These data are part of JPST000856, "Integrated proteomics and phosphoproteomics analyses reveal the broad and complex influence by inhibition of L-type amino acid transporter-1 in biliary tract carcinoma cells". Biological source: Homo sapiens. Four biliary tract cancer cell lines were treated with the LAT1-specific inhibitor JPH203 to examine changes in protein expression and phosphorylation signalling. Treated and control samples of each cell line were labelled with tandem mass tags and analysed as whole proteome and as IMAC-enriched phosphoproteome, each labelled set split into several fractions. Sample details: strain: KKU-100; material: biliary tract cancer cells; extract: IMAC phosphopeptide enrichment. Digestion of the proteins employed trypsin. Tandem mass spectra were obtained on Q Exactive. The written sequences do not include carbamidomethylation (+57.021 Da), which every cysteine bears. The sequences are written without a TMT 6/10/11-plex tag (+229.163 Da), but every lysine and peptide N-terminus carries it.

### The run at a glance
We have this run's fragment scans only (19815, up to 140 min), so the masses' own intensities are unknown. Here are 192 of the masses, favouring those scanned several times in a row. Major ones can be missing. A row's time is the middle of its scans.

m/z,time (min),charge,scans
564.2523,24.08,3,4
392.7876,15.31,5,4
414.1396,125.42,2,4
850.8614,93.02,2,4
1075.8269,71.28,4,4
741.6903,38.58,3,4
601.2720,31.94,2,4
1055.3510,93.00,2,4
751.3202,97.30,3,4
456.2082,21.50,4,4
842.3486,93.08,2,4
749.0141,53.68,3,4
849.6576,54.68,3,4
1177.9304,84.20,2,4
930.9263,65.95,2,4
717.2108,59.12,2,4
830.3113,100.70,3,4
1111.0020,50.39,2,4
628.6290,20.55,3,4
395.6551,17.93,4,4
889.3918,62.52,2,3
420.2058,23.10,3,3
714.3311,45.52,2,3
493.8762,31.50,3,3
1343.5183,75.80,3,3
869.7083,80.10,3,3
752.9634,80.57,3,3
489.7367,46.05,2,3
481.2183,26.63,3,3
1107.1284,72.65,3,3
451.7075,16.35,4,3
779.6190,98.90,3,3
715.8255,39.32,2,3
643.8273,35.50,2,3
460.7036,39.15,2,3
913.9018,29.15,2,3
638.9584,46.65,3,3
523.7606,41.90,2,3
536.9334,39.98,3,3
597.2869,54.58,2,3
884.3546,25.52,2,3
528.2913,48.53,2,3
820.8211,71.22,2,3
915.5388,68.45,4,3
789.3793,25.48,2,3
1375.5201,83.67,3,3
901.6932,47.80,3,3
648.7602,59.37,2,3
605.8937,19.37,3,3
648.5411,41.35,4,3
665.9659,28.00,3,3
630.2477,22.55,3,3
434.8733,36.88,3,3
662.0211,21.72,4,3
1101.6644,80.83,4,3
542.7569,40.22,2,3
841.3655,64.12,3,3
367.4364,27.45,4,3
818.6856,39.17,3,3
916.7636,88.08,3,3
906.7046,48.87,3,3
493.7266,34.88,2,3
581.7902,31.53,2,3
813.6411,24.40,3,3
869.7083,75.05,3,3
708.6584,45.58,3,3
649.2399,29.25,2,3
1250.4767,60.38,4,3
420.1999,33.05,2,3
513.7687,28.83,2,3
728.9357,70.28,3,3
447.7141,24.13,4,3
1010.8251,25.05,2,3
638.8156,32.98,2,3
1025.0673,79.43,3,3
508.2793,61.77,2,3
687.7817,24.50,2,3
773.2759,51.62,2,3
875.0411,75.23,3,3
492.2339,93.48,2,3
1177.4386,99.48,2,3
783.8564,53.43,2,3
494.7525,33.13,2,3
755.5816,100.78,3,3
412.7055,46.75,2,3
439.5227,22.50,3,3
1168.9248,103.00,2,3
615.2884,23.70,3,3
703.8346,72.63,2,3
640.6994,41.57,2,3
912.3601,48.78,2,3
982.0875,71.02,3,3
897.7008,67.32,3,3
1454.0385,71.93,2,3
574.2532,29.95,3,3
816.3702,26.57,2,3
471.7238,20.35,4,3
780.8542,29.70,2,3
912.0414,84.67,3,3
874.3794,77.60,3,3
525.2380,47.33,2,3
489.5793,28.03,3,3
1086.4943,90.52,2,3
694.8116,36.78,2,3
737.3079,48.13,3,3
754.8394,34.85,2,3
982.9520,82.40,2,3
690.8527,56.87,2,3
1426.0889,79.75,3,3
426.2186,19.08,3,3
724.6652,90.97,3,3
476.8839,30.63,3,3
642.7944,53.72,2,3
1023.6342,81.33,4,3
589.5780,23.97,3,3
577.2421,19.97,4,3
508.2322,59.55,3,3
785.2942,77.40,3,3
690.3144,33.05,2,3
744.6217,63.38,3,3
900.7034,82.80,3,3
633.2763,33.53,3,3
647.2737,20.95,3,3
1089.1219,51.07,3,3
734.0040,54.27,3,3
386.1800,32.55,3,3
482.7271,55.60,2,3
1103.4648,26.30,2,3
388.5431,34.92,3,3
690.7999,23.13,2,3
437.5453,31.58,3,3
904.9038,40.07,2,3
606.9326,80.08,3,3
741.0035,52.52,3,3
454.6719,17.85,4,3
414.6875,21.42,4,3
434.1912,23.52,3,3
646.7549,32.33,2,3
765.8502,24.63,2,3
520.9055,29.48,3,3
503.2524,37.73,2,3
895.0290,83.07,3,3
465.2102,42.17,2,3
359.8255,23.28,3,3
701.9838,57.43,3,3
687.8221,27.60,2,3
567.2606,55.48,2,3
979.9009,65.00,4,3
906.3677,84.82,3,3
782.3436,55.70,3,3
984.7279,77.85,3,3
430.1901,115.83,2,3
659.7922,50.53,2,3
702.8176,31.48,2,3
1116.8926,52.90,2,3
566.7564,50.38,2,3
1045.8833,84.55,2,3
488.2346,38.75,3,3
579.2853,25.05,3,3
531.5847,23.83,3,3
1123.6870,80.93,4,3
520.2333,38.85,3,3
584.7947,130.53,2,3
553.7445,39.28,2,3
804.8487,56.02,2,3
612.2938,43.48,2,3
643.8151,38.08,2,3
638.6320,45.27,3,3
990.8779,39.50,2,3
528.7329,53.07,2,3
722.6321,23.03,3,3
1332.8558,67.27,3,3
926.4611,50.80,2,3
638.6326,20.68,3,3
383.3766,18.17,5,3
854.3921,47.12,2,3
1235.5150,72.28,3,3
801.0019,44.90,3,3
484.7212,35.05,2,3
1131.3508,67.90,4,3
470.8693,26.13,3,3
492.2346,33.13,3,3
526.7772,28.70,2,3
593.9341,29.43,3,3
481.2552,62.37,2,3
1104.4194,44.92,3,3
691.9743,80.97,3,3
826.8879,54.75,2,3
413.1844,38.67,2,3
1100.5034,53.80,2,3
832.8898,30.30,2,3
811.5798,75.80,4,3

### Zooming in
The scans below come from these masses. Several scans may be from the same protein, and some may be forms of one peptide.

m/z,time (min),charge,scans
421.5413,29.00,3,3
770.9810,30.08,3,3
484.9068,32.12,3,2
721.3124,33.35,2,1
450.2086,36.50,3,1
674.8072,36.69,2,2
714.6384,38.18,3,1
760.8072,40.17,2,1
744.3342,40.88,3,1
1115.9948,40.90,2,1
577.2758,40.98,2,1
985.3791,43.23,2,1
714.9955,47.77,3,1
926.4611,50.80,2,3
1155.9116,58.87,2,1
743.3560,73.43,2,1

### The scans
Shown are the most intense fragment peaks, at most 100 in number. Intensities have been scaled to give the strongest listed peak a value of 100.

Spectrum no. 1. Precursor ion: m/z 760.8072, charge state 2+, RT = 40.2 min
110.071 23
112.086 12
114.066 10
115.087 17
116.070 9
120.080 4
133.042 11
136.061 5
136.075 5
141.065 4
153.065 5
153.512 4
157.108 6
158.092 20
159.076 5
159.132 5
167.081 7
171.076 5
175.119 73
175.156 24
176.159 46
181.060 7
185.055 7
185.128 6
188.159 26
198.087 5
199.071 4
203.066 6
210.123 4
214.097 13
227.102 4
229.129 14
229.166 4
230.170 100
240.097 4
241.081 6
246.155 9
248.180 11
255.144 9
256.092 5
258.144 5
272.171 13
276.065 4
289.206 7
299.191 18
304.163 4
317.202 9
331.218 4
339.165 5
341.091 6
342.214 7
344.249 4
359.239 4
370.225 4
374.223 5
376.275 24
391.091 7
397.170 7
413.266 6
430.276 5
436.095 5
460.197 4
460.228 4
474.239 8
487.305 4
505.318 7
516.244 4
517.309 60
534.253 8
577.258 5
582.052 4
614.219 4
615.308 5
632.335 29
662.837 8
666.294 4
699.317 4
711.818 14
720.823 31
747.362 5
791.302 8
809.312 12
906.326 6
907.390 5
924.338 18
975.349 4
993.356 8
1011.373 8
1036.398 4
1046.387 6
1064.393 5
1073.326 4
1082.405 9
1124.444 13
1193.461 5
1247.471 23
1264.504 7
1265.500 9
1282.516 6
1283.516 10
Best match: S[Phospho]GCCDDSALAR (confident)
Protein: Calmodulin-regulated spectrin-associated protein 3 (CAMSAP3, Q9P1Y5)
Assigned peaks: {"175.119": "y1", "246.155": "y2", "359.239": "y3", "430.276": "y4", "517.309": "y5", "632.335": "y6", "747.362": "y7", "907.390": "y8", "1124.444": "y10", "397.170": "b1", "614.219": "b3", "157.108": "y1-H2O", "158.092": "y1-NH3", "229.129": "y2-NH3", "342.214": "y3-NH3", "615.308": "y6-NH3", "516.244": "b3-H3PO4", "791.302": "b5-H3PO4", "906.326": "b6-H3PO4", "993.356": "b7-H3PO4", "1073.326": "b7-H2O", "1064.393": "b8-H3PO4", "711.818": "precursor-H3PO4++", "391.091": "internal CDD", "436.095": "internal CCD", "112.086": "R-NH3 immonium", "133.042": "C(cam) immonium", "230.170": "tag ion"}

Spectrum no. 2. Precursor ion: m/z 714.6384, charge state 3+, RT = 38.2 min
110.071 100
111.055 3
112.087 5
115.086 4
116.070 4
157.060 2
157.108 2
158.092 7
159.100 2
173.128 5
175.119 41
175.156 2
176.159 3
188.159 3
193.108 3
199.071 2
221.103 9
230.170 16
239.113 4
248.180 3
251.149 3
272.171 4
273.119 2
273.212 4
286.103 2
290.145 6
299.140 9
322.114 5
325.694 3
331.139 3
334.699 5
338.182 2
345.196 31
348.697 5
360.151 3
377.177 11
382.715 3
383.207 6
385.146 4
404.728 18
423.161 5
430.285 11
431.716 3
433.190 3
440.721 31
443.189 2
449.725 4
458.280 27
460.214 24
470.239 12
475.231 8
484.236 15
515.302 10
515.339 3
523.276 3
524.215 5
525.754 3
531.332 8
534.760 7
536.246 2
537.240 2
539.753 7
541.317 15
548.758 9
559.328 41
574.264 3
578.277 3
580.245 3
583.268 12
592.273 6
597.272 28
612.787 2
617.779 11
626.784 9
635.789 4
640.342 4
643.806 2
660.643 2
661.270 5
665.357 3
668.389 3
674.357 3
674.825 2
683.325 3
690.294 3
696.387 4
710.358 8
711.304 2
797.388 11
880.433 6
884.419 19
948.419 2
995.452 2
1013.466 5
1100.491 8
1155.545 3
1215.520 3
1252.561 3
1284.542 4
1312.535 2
Best match: DLTHS[Phospho]DSESSLHM[Oxidation]SDR (fairly confident)
Protein: Stromal interaction molecule 1 (STIM1, Q13586)
Assigned peaks: {"175.119": "y1", "290.145": "y2", "377.177": "y3", "524.215": "y4", "661.270": "y5", "331.139": "y5++", "948.419": "y8", "345.196": "b1", "458.280": "b2", "559.328": "b3", "696.387": "b4", "348.697": "b4++", "157.108": "y1-H2O", "158.092": "y1-NH3", "273.119": "y2-NH3", "360.151": "y3-NH3", "460.214": "y4-CH4SO", "597.272": "y5-CH4SO", "299.140": "y5-CH4SO++", "710.358": "y6-CH4SO", "797.388": "y7-CH4SO", "884.419": "y8-CH4SO", "1013.466": "y9-CH4SO", "1100.491": "y10-CH4SO", "1215.520": "y11-CH4SO", "541.317": "b3-H2O", "383.207": "b5-H3PO4++", "880.433": "b6-H3PO4", "440.721": "b6-H3PO4++", "484.236": "b7-H3PO4++", "548.758": "b8-H3PO4++", "592.273": "b9-H3PO4++", "635.789": "b10-H3PO4++", "430.285": "a2", "531.332": "a3", "668.389": "a4", "221.103": "internal TH-H2O", "239.113": "internal TH", "251.149": "internal LH", "338.182": "internal SLH", "110.071": "H immonium", "112.087": "R-NH3 immonium", "230.170": "tag ion"}

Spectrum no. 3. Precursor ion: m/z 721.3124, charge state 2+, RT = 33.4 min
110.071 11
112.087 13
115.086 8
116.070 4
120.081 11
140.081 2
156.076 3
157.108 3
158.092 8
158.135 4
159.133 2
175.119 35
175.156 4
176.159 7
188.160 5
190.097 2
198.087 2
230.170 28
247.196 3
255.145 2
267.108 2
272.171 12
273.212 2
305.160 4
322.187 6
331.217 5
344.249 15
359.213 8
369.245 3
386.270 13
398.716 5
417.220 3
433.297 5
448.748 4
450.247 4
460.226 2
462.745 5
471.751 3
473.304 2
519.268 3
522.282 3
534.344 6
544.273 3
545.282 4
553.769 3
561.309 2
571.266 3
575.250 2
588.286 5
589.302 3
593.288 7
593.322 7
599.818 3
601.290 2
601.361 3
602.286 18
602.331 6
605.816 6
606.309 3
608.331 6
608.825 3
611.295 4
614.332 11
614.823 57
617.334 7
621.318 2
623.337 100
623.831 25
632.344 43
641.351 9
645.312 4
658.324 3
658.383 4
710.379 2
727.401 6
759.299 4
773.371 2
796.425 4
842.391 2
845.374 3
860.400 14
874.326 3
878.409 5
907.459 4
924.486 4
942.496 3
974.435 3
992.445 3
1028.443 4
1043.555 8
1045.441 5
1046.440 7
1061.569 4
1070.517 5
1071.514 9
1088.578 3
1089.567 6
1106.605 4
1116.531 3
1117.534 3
Best match: RSQGS[Phospho]S[Phospho]QFR (fairly confident)
Protein: Serine/threonine-protein phosphatase 2A 56 kDa regulatory subunit alpha isoform (PPP2R5A, Q15172)
Assigned peaks: {"175.119": "y1", "322.187": "y2", "450.247": "y3", "386.270": "b1", "473.304": "b2", "601.361": "b3", "658.383": "b4", "157.108": "y1-H2O", "158.092": "y1-NH3", "305.160": "y2-NH3", "519.268": "y4-H3PO4", "641.351": "b4-NH3", "727.401": "b5-H3PO4", "112.087": "R-NH3 immonium", "120.081": "F immonium", "230.170": "tag ion"}

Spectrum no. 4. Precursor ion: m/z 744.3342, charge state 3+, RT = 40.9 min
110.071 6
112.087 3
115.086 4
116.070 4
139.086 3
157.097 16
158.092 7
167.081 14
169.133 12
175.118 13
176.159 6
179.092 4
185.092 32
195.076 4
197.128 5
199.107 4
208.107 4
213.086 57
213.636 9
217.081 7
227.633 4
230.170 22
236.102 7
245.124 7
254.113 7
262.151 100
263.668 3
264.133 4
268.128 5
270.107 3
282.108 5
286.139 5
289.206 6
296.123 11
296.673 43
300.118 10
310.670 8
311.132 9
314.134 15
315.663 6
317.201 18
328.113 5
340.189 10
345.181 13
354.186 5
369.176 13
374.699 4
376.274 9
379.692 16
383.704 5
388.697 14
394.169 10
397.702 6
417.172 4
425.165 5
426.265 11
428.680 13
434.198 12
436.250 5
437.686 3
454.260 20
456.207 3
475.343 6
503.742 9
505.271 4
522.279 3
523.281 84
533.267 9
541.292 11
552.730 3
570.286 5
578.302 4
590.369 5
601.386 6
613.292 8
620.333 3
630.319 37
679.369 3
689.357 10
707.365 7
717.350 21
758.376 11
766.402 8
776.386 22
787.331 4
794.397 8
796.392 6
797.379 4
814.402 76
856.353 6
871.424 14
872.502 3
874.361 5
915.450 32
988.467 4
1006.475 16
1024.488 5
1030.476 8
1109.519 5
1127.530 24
Best match: SHS[Phospho]PSSPDPDTPSPVGDSR (fairly confident)
Protein: Stromal interaction molecule 1 (STIM1, Q13586)
Assigned peaks: {"175.118": "y1", "262.151": "y2", "434.198": "y4", "533.267": "y5", "630.319": "y6", "315.663": "y6++", "717.350": "y7", "814.402": "y8", "915.450": "y9", "1030.476": "y10", "1127.530": "y11", "317.201": "b1", "454.260": "b2", "227.633": "b2++", "311.132": "b3++", "552.730": "b8++", "158.092": "y1-NH3", "245.124": "y2-NH3", "417.172": "y4-NH3", "613.292": "y6-NH3", "796.392": "y8-H2O", "797.379": "y8-NH3", "1109.519": "y11-H2O", "436.250": "b2-H2O", "523.281": "b3-H3PO4", "620.333": "b4-H3PO4", "310.670": "b4-H3PO4++", "707.365": "b5-H3PO4", "787.331": "b5-H2O", "354.186": "b5-H3PO4++", "394.169": "b5-H2O++", "794.397": "b6-H3PO4", "874.361": "b6-H2O", "397.702": "b6-H3PO4++", "437.686": "b6-H2O++", "1006.475": "b8-H3PO4", "503.742": "b8-H3PO4++", "289.206": "a1", "426.265": "a2", "157.097": "internal VG", "167.081": "internal PS-H2O", "169.133": "internal PV-CO", "185.092": "internal PS", "197.128": "internal PV", "199.107": "internal TP", "213.086": "internal PD", "217.081": "internal DT", "268.128": "internal TPS-H2O", "282.108": "internal SPD-H2O", "286.139": "internal TPS", "296.123": "internal PDT-H2O", "300.118": "internal SPD", "314.134": "internal PDT", "328.113": "internal DPD", "369.176": "internal PSSP", "425.165": "internal PDPD", "456.207": "internal PVGDS", "110.071": "H immonium", "112.087": "R-NH3 immonium", "230.170": "tag ion"}

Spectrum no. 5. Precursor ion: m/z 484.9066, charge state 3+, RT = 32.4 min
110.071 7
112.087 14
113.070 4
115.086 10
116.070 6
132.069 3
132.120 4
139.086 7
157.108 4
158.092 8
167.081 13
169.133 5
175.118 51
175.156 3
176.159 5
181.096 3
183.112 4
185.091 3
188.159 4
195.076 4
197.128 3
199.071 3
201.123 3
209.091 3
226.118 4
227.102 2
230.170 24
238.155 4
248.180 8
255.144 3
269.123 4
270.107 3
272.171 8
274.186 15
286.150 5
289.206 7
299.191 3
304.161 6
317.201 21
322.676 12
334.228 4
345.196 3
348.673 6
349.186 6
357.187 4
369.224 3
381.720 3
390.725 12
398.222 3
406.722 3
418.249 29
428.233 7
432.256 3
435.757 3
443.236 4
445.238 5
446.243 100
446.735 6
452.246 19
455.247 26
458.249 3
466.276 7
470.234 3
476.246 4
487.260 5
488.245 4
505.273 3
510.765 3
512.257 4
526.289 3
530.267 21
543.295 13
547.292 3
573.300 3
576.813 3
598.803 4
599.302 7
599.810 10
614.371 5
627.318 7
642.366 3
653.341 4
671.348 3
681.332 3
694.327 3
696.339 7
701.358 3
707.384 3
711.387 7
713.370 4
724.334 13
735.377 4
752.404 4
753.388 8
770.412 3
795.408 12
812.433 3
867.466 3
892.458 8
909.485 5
Best match: SEPVS[Phospho]PSRER (confident)
Protein: Myocyte-specific enhancer factor 2D (MEF2D, Q14814)
Assigned peaks: {"175.118": "y1", "304.161": "y2", "547.292": "y4", "322.676": "y5++", "317.201": "b1", "446.243": "b2", "543.295": "b3", "642.366": "b4", "157.108": "y1-H2O", "158.092": "y1-NH3", "286.150": "y2-H2O", "443.236": "y3-NH3", "530.267": "y4-NH3", "627.318": "y5-NH3", "713.370": "y6-H3PO4", "357.187": "y6-H3PO4++", "812.433": "y7-H3PO4", "406.722": "y7-H3PO4++", "909.485": "y8-H3PO4", "455.247": "y8-H3PO4++", "428.233": "b2-H2O", "711.387": "b5-H3PO4", "526.289": "b8-H3PO4++", "289.206": "a1", "418.249": "a2", "614.371": "a4", "452.246": "precursor-H3PO4+++", "167.081": "internal PS-H2O", "169.133": "internal PV-CO", "185.091": "internal PS", "197.128": "internal PV", "209.091": "internal EP-H2O", "227.102": "internal EP", "470.234": "internal PSRE", "112.087": "R-NH3 immonium", "230.170": "tag ion"}

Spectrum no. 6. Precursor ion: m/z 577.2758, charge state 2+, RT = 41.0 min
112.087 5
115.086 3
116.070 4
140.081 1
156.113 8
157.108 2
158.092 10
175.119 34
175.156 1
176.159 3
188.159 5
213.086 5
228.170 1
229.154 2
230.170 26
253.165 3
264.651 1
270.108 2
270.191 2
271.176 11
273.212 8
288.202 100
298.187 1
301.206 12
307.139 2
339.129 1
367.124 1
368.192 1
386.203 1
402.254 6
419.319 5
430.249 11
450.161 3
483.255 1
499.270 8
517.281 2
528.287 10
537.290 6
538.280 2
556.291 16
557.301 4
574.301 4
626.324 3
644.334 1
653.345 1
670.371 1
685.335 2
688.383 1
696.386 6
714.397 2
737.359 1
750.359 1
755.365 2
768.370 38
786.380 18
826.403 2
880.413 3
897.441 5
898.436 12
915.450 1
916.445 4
Best match: AES[Phospho]GPDLR (confident)
Protein: Desmoplakin (DSP, P15924)
Assigned peaks: {"175.119": "y1", "288.202": "y2", "557.301": "y5", "301.206": "b1", "430.249": "b2", "157.108": "y1-H2O", "158.092": "y1-NH3", "270.191": "y2-H2O", "271.176": "y2-NH3", "386.203": "y3-NH3", "483.255": "y4-NH3", "626.324": "y6-H3PO4", "755.365": "y7-H3PO4", "499.270": "b3-H3PO4", "556.291": "b4-H3PO4", "653.345": "b5-H3PO4", "768.370": "b6-H3PO4", "273.212": "a1", "402.254": "a2", "528.287": "precursor-H3PO4++", "213.086": "internal PD", "270.108": "internal GPD", "112.087": "R-NH3 immonium", "230.170": "tag ion"}

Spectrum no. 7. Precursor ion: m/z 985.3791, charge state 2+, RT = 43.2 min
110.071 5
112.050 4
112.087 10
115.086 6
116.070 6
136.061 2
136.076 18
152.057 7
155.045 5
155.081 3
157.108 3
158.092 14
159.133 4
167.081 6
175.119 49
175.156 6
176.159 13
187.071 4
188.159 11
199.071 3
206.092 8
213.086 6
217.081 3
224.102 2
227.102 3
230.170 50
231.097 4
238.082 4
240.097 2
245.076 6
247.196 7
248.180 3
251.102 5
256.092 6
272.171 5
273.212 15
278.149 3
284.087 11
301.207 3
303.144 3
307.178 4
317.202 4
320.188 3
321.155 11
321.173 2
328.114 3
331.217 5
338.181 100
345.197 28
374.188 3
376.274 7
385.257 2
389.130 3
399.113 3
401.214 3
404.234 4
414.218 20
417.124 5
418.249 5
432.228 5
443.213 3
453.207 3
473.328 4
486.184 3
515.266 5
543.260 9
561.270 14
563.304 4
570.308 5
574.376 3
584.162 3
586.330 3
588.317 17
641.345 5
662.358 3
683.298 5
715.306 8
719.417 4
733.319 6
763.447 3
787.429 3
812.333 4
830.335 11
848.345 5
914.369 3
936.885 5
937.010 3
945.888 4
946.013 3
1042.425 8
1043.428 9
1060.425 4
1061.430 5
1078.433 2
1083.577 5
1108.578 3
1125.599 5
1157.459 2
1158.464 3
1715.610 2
Best match: DSEGDDT[Phospho]EETEDYR (fairly confident)
Protein: Bcl-2-associated transcription factor 1 (BCLAF1, Q9NYF8)
Assigned peaks: {"175.119": "y1", "338.181": "y2", "453.207": "y3", "683.298": "y5", "812.333": "y6", "345.197": "b1", "432.228": "b2", "561.270": "b3", "733.319": "b5", "848.345": "b6", "157.108": "y1-H2O", "158.092": "y1-NH3", "321.155": "y2-NH3", "414.218": "b2-H2O", "543.260": "b3-H2O", "715.306": "b5-H2O", "830.335": "b6-H2O", "1060.425": "b8-H3PO4", "317.202": "a1", "404.234": "a2", "187.071": "internal EG", "199.071": "internal SE-H2O", "213.086": "internal ET-H2O", "217.081": "internal SE", "231.097": "internal ET", "245.076": "internal ED", "389.130": "internal SEGD", "417.124": "internal EGDD", "112.087": "R-NH3 immonium", "136.076": "Y immonium", "230.170": "tag ion"}

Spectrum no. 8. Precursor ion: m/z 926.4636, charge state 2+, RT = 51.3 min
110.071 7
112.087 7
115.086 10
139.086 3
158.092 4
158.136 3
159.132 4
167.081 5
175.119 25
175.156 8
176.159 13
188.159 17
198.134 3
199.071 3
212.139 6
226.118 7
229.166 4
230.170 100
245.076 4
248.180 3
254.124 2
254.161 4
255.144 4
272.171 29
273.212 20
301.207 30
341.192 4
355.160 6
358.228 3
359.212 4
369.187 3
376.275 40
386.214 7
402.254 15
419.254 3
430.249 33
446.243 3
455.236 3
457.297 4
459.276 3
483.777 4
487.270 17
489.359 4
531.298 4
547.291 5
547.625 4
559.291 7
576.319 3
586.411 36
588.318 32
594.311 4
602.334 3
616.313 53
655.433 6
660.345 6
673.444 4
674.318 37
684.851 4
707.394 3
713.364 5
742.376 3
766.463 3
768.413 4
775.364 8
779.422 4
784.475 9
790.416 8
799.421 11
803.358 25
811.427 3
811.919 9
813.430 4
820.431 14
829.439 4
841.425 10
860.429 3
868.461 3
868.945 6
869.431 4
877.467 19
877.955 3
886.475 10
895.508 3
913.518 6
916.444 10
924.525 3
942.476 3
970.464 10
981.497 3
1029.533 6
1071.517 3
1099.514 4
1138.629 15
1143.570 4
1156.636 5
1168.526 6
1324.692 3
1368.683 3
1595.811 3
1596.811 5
Best match: AEGEPQEES[Phospho]PLK (confident)
Protein: Bcl-2-associated transcription factor 1 (BCLAF1, Q9NYF8)
Assigned peaks: {"376.275": "y1", "489.359": "y2", "586.411": "y3", "301.207": "b1", "430.249": "b2", "487.270": "b3", "616.313": "b4", "713.364": "b5", "841.425": "b6", "970.464": "b7", "1099.514": "b8", "655.433": "y4-H3PO4", "784.475": "y5-H3PO4", "913.518": "y6-H3PO4", "1138.629": "y8-H3PO4", "674.318": "y9-H2O++", "1324.692": "y10-H3PO4", "1168.526": "b9-H3PO4", "273.212": "a1", "402.254": "a2", "459.276": "a3", "588.318": "a4", "813.430": "a6", "942.476": "a7", "1071.517": "a8", "877.467": "precursor-H3PO4++", "355.160": "internal EPQ", "230.170": "tag ion"}

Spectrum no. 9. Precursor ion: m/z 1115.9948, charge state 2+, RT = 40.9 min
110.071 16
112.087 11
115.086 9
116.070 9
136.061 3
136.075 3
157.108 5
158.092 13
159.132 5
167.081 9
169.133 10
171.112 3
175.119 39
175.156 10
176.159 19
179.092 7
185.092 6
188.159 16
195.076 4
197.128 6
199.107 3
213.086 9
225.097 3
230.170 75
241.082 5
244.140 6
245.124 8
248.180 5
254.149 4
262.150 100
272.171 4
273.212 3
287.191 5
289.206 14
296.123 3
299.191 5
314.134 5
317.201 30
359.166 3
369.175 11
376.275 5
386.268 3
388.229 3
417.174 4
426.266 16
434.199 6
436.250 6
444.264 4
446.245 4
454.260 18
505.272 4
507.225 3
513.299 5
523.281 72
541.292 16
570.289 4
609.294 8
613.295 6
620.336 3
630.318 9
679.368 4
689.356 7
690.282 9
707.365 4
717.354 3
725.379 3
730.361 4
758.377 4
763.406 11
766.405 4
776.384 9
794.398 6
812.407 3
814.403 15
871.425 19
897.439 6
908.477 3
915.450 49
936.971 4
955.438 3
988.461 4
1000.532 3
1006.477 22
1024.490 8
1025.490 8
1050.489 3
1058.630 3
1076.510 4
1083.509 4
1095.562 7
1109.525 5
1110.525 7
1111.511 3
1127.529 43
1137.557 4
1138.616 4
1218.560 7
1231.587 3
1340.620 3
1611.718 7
The same neutral mass as scan 4, in a different charge state and at about the same time. A modification may sit on another residue here, which would move the fragments between the two sites. Recurring here: that scan's y1, y2, y4, y6, y7, y8, y9 and y11.
Best match: SHSPSS[Phospho]PDPDTPSPVGDSR (fairly confident); else SHSPS[Phospho]SPDPDTPSPVGDSR (doubtful)
Protein: Stromal interaction molecule 1 (STIM1, Q13586)
Assigned peaks for the leading candidate: {"175.119": "y1", "262.150": "y2", "434.199": "y4", "630.318": "y6", "717.354": "y7", "814.403": "y8", "915.450": "y9", "1127.529": "y11", "317.201": "b1", "454.260": "b2", "541.292": "b3", "725.379": "b5", "157.108": "y1-H2O", "158.092": "y1-NH3", "244.140": "y2-H2O", "245.124": "y2-NH3", "359.166": "y3-H2O", "417.174": "y4-NH3", "613.295": "y6-NH3", "897.439": "y9-H2O", "507.225": "y10-NH3++", "1109.525": "y11-H2O", "436.250": "b2-H2O", "523.281": "b3-H2O", "620.336": "b4-H2O", "707.365": "b5-H2O", "794.398": "b6-H3PO4", "1006.477": "b8-H3PO4", "1218.560": "b10-H3PO4", "289.206": "a1", "426.266": "a2", "513.299": "a3", "167.081": "internal SP-H2O", "169.133": "internal PV-CO", "171.112": "internal TP-CO", "185.092": "internal SP", "197.128": "internal PV", "199.107": "internal TP", "213.086": "internal PD", "225.097": "internal HS", "254.149": "internal PVG", "296.123": "internal PDT-H2O", "314.134": "internal PDT", "369.175": "internal PVGD", "110.071": "H immonium", "112.087": "R-NH3 immonium", "230.170": "tag ion", "1110.525": "y11-H2O isotope"}

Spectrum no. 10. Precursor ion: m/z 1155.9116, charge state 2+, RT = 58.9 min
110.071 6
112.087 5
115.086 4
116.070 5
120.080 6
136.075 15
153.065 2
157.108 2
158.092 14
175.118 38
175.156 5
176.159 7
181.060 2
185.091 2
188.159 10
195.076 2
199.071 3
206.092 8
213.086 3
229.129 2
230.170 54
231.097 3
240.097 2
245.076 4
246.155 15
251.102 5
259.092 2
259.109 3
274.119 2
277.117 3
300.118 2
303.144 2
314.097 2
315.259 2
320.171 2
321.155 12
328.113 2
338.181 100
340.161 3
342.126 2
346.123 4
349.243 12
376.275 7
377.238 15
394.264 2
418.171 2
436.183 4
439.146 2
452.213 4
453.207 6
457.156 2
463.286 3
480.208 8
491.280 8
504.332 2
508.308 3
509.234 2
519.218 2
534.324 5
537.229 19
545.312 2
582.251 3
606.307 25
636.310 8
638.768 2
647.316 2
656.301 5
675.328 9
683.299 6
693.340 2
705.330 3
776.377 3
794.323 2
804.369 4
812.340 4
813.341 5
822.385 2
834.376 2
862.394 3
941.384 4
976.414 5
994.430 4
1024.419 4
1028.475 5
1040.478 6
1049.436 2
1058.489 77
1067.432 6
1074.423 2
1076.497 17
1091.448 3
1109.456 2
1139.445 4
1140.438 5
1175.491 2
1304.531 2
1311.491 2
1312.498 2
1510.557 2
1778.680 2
Against scan 7, the neutral mass is about 341.06 Da heavier. Recurring here: scan 7's y1, y2, y3, y5 and y6.
Best match: FNDS[Phospho]EGDDT[Phospho]EETEDYR (confident)
Protein: Bcl-2-associated transcription factor 1 (BCLAF1, Q9NYF8)
Assigned peaks: {"175.118": "y1", "338.181": "y2", "453.207": "y3", "582.251": "y4", "683.299": "y5", "812.340": "y6", "941.384": "y7", "377.238": "b1", "491.280": "b2", "606.307": "b3", "157.108": "y1-H2O", "158.092": "y1-NH3", "320.171": "y2-H2O", "321.155": "y2-NH3", "436.183": "y3-NH3", "794.323": "y6-H2O", "1024.419": "y8-H3PO4", "1139.445": "y9-H3PO4", "1311.491": "y11-H3PO4", "675.328": "b4-H3PO4", "804.369": "b5-H3PO4", "976.414": "b7-H3PO4", "1091.448": "b8-H3PO4", "349.243": "a1", "463.286": "a2", "213.086": "internal ET-H2O", "231.097": "internal ET", "245.076": "internal ED", "259.092": "internal EE", "328.113": "internal TED-H2O", "346.123": "internal TED", "112.087": "R-NH3 immonium", "120.080": "F immonium", "136.075": "Y immonium", "230.170": "tag ion", "1312.498": "y11-H3PO4 isotope"}

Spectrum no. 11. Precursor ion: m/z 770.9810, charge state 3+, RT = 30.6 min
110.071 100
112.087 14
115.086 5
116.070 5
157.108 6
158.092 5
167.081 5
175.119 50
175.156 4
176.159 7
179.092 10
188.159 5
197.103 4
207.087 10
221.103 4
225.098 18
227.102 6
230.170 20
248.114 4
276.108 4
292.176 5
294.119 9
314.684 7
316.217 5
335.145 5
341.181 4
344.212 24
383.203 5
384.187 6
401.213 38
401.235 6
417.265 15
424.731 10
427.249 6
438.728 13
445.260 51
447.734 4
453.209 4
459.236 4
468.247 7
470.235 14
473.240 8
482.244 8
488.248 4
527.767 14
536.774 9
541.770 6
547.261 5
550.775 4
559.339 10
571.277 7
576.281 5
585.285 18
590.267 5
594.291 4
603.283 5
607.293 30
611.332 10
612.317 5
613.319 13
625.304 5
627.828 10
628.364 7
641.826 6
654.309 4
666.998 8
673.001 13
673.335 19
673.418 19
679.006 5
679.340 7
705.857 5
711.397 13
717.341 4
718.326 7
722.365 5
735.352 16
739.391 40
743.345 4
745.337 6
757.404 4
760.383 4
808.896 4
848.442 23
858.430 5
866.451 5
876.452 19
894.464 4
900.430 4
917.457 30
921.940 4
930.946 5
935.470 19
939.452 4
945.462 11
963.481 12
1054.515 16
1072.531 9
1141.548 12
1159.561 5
Best match: no peptide assigned

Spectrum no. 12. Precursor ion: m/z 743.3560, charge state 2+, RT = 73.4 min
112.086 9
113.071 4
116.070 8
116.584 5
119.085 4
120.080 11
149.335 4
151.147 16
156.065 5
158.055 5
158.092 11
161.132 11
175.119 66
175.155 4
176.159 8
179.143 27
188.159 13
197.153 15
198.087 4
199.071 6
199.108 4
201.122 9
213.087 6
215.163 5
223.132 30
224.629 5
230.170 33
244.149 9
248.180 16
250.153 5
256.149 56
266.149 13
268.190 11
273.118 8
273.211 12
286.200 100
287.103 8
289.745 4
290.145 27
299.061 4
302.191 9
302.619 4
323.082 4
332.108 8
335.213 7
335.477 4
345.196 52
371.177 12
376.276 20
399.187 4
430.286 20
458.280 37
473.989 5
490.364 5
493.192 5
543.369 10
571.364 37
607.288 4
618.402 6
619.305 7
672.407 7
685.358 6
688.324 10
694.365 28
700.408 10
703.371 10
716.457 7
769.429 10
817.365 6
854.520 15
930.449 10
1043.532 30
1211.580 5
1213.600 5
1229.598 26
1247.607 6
Best match: DLIES[Phospho]LSEDR (fairly confident); else DLIESLS[Phospho]EDR (doubtful)
Protein: RB1-inducible coiled-coil protein 1 (RB1CC1, Q8TDY2)
Assigned peaks for the leading candidate: {"175.119": "y1", "290.145": "y2", "619.305": "y5", "345.196": "b1", "458.280": "b2", "571.364": "b3", "700.408": "b4", "158.092": "y1-NH3", "273.118": "y2-NH3", "688.324": "y6-H3PO4", "817.365": "y7-H3PO4", "930.449": "y8-H3PO4", "1043.532": "y9-H3PO4", "769.429": "b5-H3PO4", "430.286": "a2", "543.369": "a3", "672.407": "a4", "694.365": "precursor-H3PO4++", "332.108": "internal SED", "112.086": "R-NH3 immonium", "230.170": "tag ion"}

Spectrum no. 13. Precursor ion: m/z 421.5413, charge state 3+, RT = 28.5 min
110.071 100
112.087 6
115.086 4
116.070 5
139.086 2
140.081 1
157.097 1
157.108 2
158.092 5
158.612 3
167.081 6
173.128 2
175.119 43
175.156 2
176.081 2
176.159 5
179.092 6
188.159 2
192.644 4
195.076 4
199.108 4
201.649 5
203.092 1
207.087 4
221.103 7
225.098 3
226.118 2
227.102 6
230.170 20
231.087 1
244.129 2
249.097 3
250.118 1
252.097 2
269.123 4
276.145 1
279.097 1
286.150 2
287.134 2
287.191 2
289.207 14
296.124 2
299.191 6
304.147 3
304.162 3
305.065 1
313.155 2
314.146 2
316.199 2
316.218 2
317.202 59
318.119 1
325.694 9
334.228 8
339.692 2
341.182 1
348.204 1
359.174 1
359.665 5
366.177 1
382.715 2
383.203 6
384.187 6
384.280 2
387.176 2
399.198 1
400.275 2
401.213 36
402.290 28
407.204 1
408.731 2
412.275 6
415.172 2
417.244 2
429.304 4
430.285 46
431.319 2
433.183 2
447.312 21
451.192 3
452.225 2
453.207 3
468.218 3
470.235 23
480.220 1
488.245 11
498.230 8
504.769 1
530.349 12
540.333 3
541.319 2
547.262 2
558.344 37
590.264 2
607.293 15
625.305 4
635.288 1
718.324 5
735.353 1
Best match: SIQHS[Phospho]PER (confident)
Protein: Bcl-2-associated transcription factor 1 (BCLAF1, Q9NYF8)
Assigned peaks: {"175.119": "y1", "304.162": "y2", "401.213": "y3", "317.202": "b1", "430.285": "b2", "558.344": "b3", "348.204": "b4++", "157.108": "y1-H2O", "158.092": "y1-NH3", "286.150": "y2-H2O", "287.134": "y2-NH3", "383.203": "y3-H2O", "384.187": "y3-NH3", "470.235": "y4-H3PO4", "607.293": "y5-H3PO4", "304.147": "y5-H3PO4++", "735.353": "y6-H3PO4", "412.275": "b2-H2O", "540.333": "b3-H2O", "541.319": "b3-NH3", "339.692": "b4-NH3++", "382.715": "b5-H3PO4++", "289.207": "a1", "402.290": "a2", "530.349": "a3", "199.108": "internal PE-CO", "227.102": "internal PE", "305.065": "internal HS[Phospho]", "110.071": "H immonium", "112.087": "R-NH3 immonium", "230.170": "tag ion"}

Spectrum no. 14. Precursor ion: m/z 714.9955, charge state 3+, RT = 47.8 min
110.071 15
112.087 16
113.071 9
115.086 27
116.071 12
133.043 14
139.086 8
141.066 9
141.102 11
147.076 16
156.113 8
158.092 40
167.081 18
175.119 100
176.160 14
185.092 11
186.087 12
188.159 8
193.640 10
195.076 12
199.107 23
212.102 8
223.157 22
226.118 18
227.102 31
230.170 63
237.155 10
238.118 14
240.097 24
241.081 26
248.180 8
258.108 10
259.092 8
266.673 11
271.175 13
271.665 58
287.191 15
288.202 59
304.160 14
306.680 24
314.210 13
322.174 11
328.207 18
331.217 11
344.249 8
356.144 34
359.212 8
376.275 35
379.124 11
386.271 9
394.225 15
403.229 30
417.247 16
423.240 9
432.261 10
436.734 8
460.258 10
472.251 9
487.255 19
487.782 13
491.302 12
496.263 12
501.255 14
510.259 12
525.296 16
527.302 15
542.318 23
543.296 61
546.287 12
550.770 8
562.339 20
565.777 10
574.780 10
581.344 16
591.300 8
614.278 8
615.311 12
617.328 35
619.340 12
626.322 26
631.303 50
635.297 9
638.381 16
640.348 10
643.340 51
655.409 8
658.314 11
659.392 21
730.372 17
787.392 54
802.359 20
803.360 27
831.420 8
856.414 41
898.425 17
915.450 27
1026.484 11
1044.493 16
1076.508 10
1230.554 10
Best match: RSS[Phospho]LCGEEQGSPEELR (fairly confident); else RS[Phospho]SLCGEEQGSPEELR (doubtful)
Protein: Kinesin-like protein KIF7 (KIF7, Q2M1P5)
Assigned peaks for the leading candidate: {"175.119": "y1", "288.202": "y2", "417.247": "y3", "546.287": "y4", "643.340": "y5", "322.174": "y5++", "730.372": "y6", "787.392": "y7", "915.450": "y8", "1044.493": "y9", "1230.554": "y11", "386.271": "b1", "193.640": "b1++", "237.155": "b2++", "158.092": "y1-NH3", "271.175": "y2-NH3", "898.425": "y8-NH3", "1026.484": "y9-H2O", "271.665": "b3-H3PO4++", "655.409": "b4-H3PO4", "328.207": "b4-H3PO4++", "436.734": "b6-H3PO4++", "501.255": "b7-H3PO4++", "565.777": "b8-H3PO4++", "658.314": "b10-H3PO4++", "356.144": "internal PEE", "112.087": "R-NH3 immonium", "133.043": "C(cam) immonium", "230.170": "tag ion"}

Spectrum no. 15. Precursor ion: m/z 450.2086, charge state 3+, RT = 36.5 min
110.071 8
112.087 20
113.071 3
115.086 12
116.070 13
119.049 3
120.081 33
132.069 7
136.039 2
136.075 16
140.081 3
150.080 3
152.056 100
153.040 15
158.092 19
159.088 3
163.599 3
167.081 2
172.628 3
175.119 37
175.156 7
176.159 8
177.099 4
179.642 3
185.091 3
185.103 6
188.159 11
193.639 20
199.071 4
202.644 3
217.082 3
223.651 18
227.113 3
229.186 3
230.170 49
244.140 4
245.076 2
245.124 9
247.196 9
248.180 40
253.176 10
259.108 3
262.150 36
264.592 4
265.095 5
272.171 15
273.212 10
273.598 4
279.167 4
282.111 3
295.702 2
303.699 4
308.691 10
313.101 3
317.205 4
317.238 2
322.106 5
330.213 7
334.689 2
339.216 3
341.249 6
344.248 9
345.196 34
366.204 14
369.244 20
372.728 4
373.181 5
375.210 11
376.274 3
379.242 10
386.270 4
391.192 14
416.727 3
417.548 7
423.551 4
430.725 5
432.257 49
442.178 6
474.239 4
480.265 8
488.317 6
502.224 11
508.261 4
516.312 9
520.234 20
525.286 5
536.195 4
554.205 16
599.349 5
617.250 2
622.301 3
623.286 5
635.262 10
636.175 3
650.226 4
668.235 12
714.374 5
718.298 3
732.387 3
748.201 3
Best match: RFT[Phospho]DEESR (confident)
Protein: Bcl-2-associated transcription factor 1 (BCLAF1, Q9NYF8)
Assigned peaks: {"175.119": "y1", "262.150": "y2", "391.192": "y3", "520.234": "y4", "635.262": "y5", "386.270": "b1", "193.639": "b1++", "158.092": "y1-NH3", "244.140": "y2-H2O", "245.124": "y2-NH3", "373.181": "y3-H2O", "502.224": "y4-H2O", "617.250": "y5-H2O", "718.298": "y6-H3PO4", "516.312": "b2-NH3", "308.691": "b3-H3PO4++", "366.204": "b4-H3PO4++", "430.725": "b5-H3PO4++", "417.548": "precursor-H3PO4+++", "112.087": "R-NH3 immonium", "120.081": "F immonium", "230.170": "tag ion"}

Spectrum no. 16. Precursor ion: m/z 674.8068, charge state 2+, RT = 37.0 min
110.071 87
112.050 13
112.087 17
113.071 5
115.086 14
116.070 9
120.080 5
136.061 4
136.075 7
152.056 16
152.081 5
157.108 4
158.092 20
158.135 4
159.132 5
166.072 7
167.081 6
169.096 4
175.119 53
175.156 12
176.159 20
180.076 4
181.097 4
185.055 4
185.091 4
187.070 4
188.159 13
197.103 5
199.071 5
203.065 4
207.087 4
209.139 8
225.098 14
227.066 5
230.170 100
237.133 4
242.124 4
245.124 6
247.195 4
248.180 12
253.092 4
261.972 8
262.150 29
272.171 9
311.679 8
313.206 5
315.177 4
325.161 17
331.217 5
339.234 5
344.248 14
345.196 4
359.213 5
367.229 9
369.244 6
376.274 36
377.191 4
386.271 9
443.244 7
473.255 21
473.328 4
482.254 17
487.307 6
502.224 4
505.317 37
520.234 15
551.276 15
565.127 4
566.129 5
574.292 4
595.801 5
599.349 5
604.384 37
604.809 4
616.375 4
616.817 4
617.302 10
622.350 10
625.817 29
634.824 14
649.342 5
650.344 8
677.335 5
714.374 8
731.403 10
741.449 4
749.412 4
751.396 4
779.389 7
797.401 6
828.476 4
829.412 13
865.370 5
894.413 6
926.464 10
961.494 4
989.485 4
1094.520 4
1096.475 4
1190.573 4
Same neutral mass as scan 15, at another charge and at about the same time. Recurring here: that scan's b1, y1, y2 and y4.
Best match: RFT[Phospho]DEESR (confident)
Protein: Bcl-2-associated transcription factor 1 (BCLAF1, Q9NYF8)
Assigned peaks: {"175.119": "y1", "262.150": "y2", "520.234": "y4", "386.271": "b1", "157.108": "y1-H2O", "158.092": "y1-NH3", "245.124": "y2-NH3", "502.224": "y4-H2O", "865.370": "y7-H3PO4", "616.375": "b3-H3PO4", "731.403": "b4-H3PO4", "989.485": "b6-H3PO4", "625.817": "precursor-H3PO4++", "112.087": "R-NH3 immonium", "120.080": "F immonium", "230.170": "tag ion"}

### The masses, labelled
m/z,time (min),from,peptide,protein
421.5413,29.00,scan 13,SIQHS[Phospho]PER,BCLAF1
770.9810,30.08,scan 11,unknown,-
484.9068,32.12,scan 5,SEPVS[Phospho]PSRER,MEF2D
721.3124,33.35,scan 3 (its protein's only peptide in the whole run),RSQGS[Phospho]S[Phospho]QFR,PPP2R5A (rests on one peptide)
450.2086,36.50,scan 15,RFT[Phospho]DEESR,BCLAF1
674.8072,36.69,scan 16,RFT[Phospho]DEESR,BCLAF1
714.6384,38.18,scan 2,DLTHS[Phospho]DSESSLHM[Oxidation]SDR,STIM1
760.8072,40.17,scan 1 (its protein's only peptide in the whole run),S[Phospho]GCCDDSALAR,CAMSAP3 (rests on one peptide)
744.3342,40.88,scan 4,SHS[Phospho]PSSPDPDTPSPVGDSR,STIM1
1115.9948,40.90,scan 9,SHSPSS[Phospho]PDPDTPSPVGDSR (site uncertain),STIM1
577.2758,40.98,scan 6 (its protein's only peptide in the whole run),AES[Phospho]GPDLR,DSP (rests on one peptide)
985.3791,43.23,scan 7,DSEGDDT[Phospho]EETEDYR,BCLAF1
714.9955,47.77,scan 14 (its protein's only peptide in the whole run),RSS[Phospho]LCGEEQGSPEELR (site uncertain),KIF7 (rests on one peptide)
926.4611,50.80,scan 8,AEGEPQEES[Phospho]PLK,BCLAF1
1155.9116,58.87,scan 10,FNDS[Phospho]EGDDT[Phospho]EETEDYR,BCLAF1
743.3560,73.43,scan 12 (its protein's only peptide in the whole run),DLIES[Phospho]LSEDR (site uncertain),RB1CC1 (rests on one peptide)

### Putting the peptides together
- Scans 2, 4 and 9: 2 peptides of Stromal interaction molecule 1 (STIM1, Q13586). These scans cover residues 515-530 and 616-634 of its 685 residues.
- Scans 7, 8, 10, 13, 15 and 16: 5 peptides of Bcl-2-associated transcription factor 1 (BCLAF1, Q9NYF8). These scans cover residues 169-180, 264-271, 339-346 and 394-409 of its 920 residues.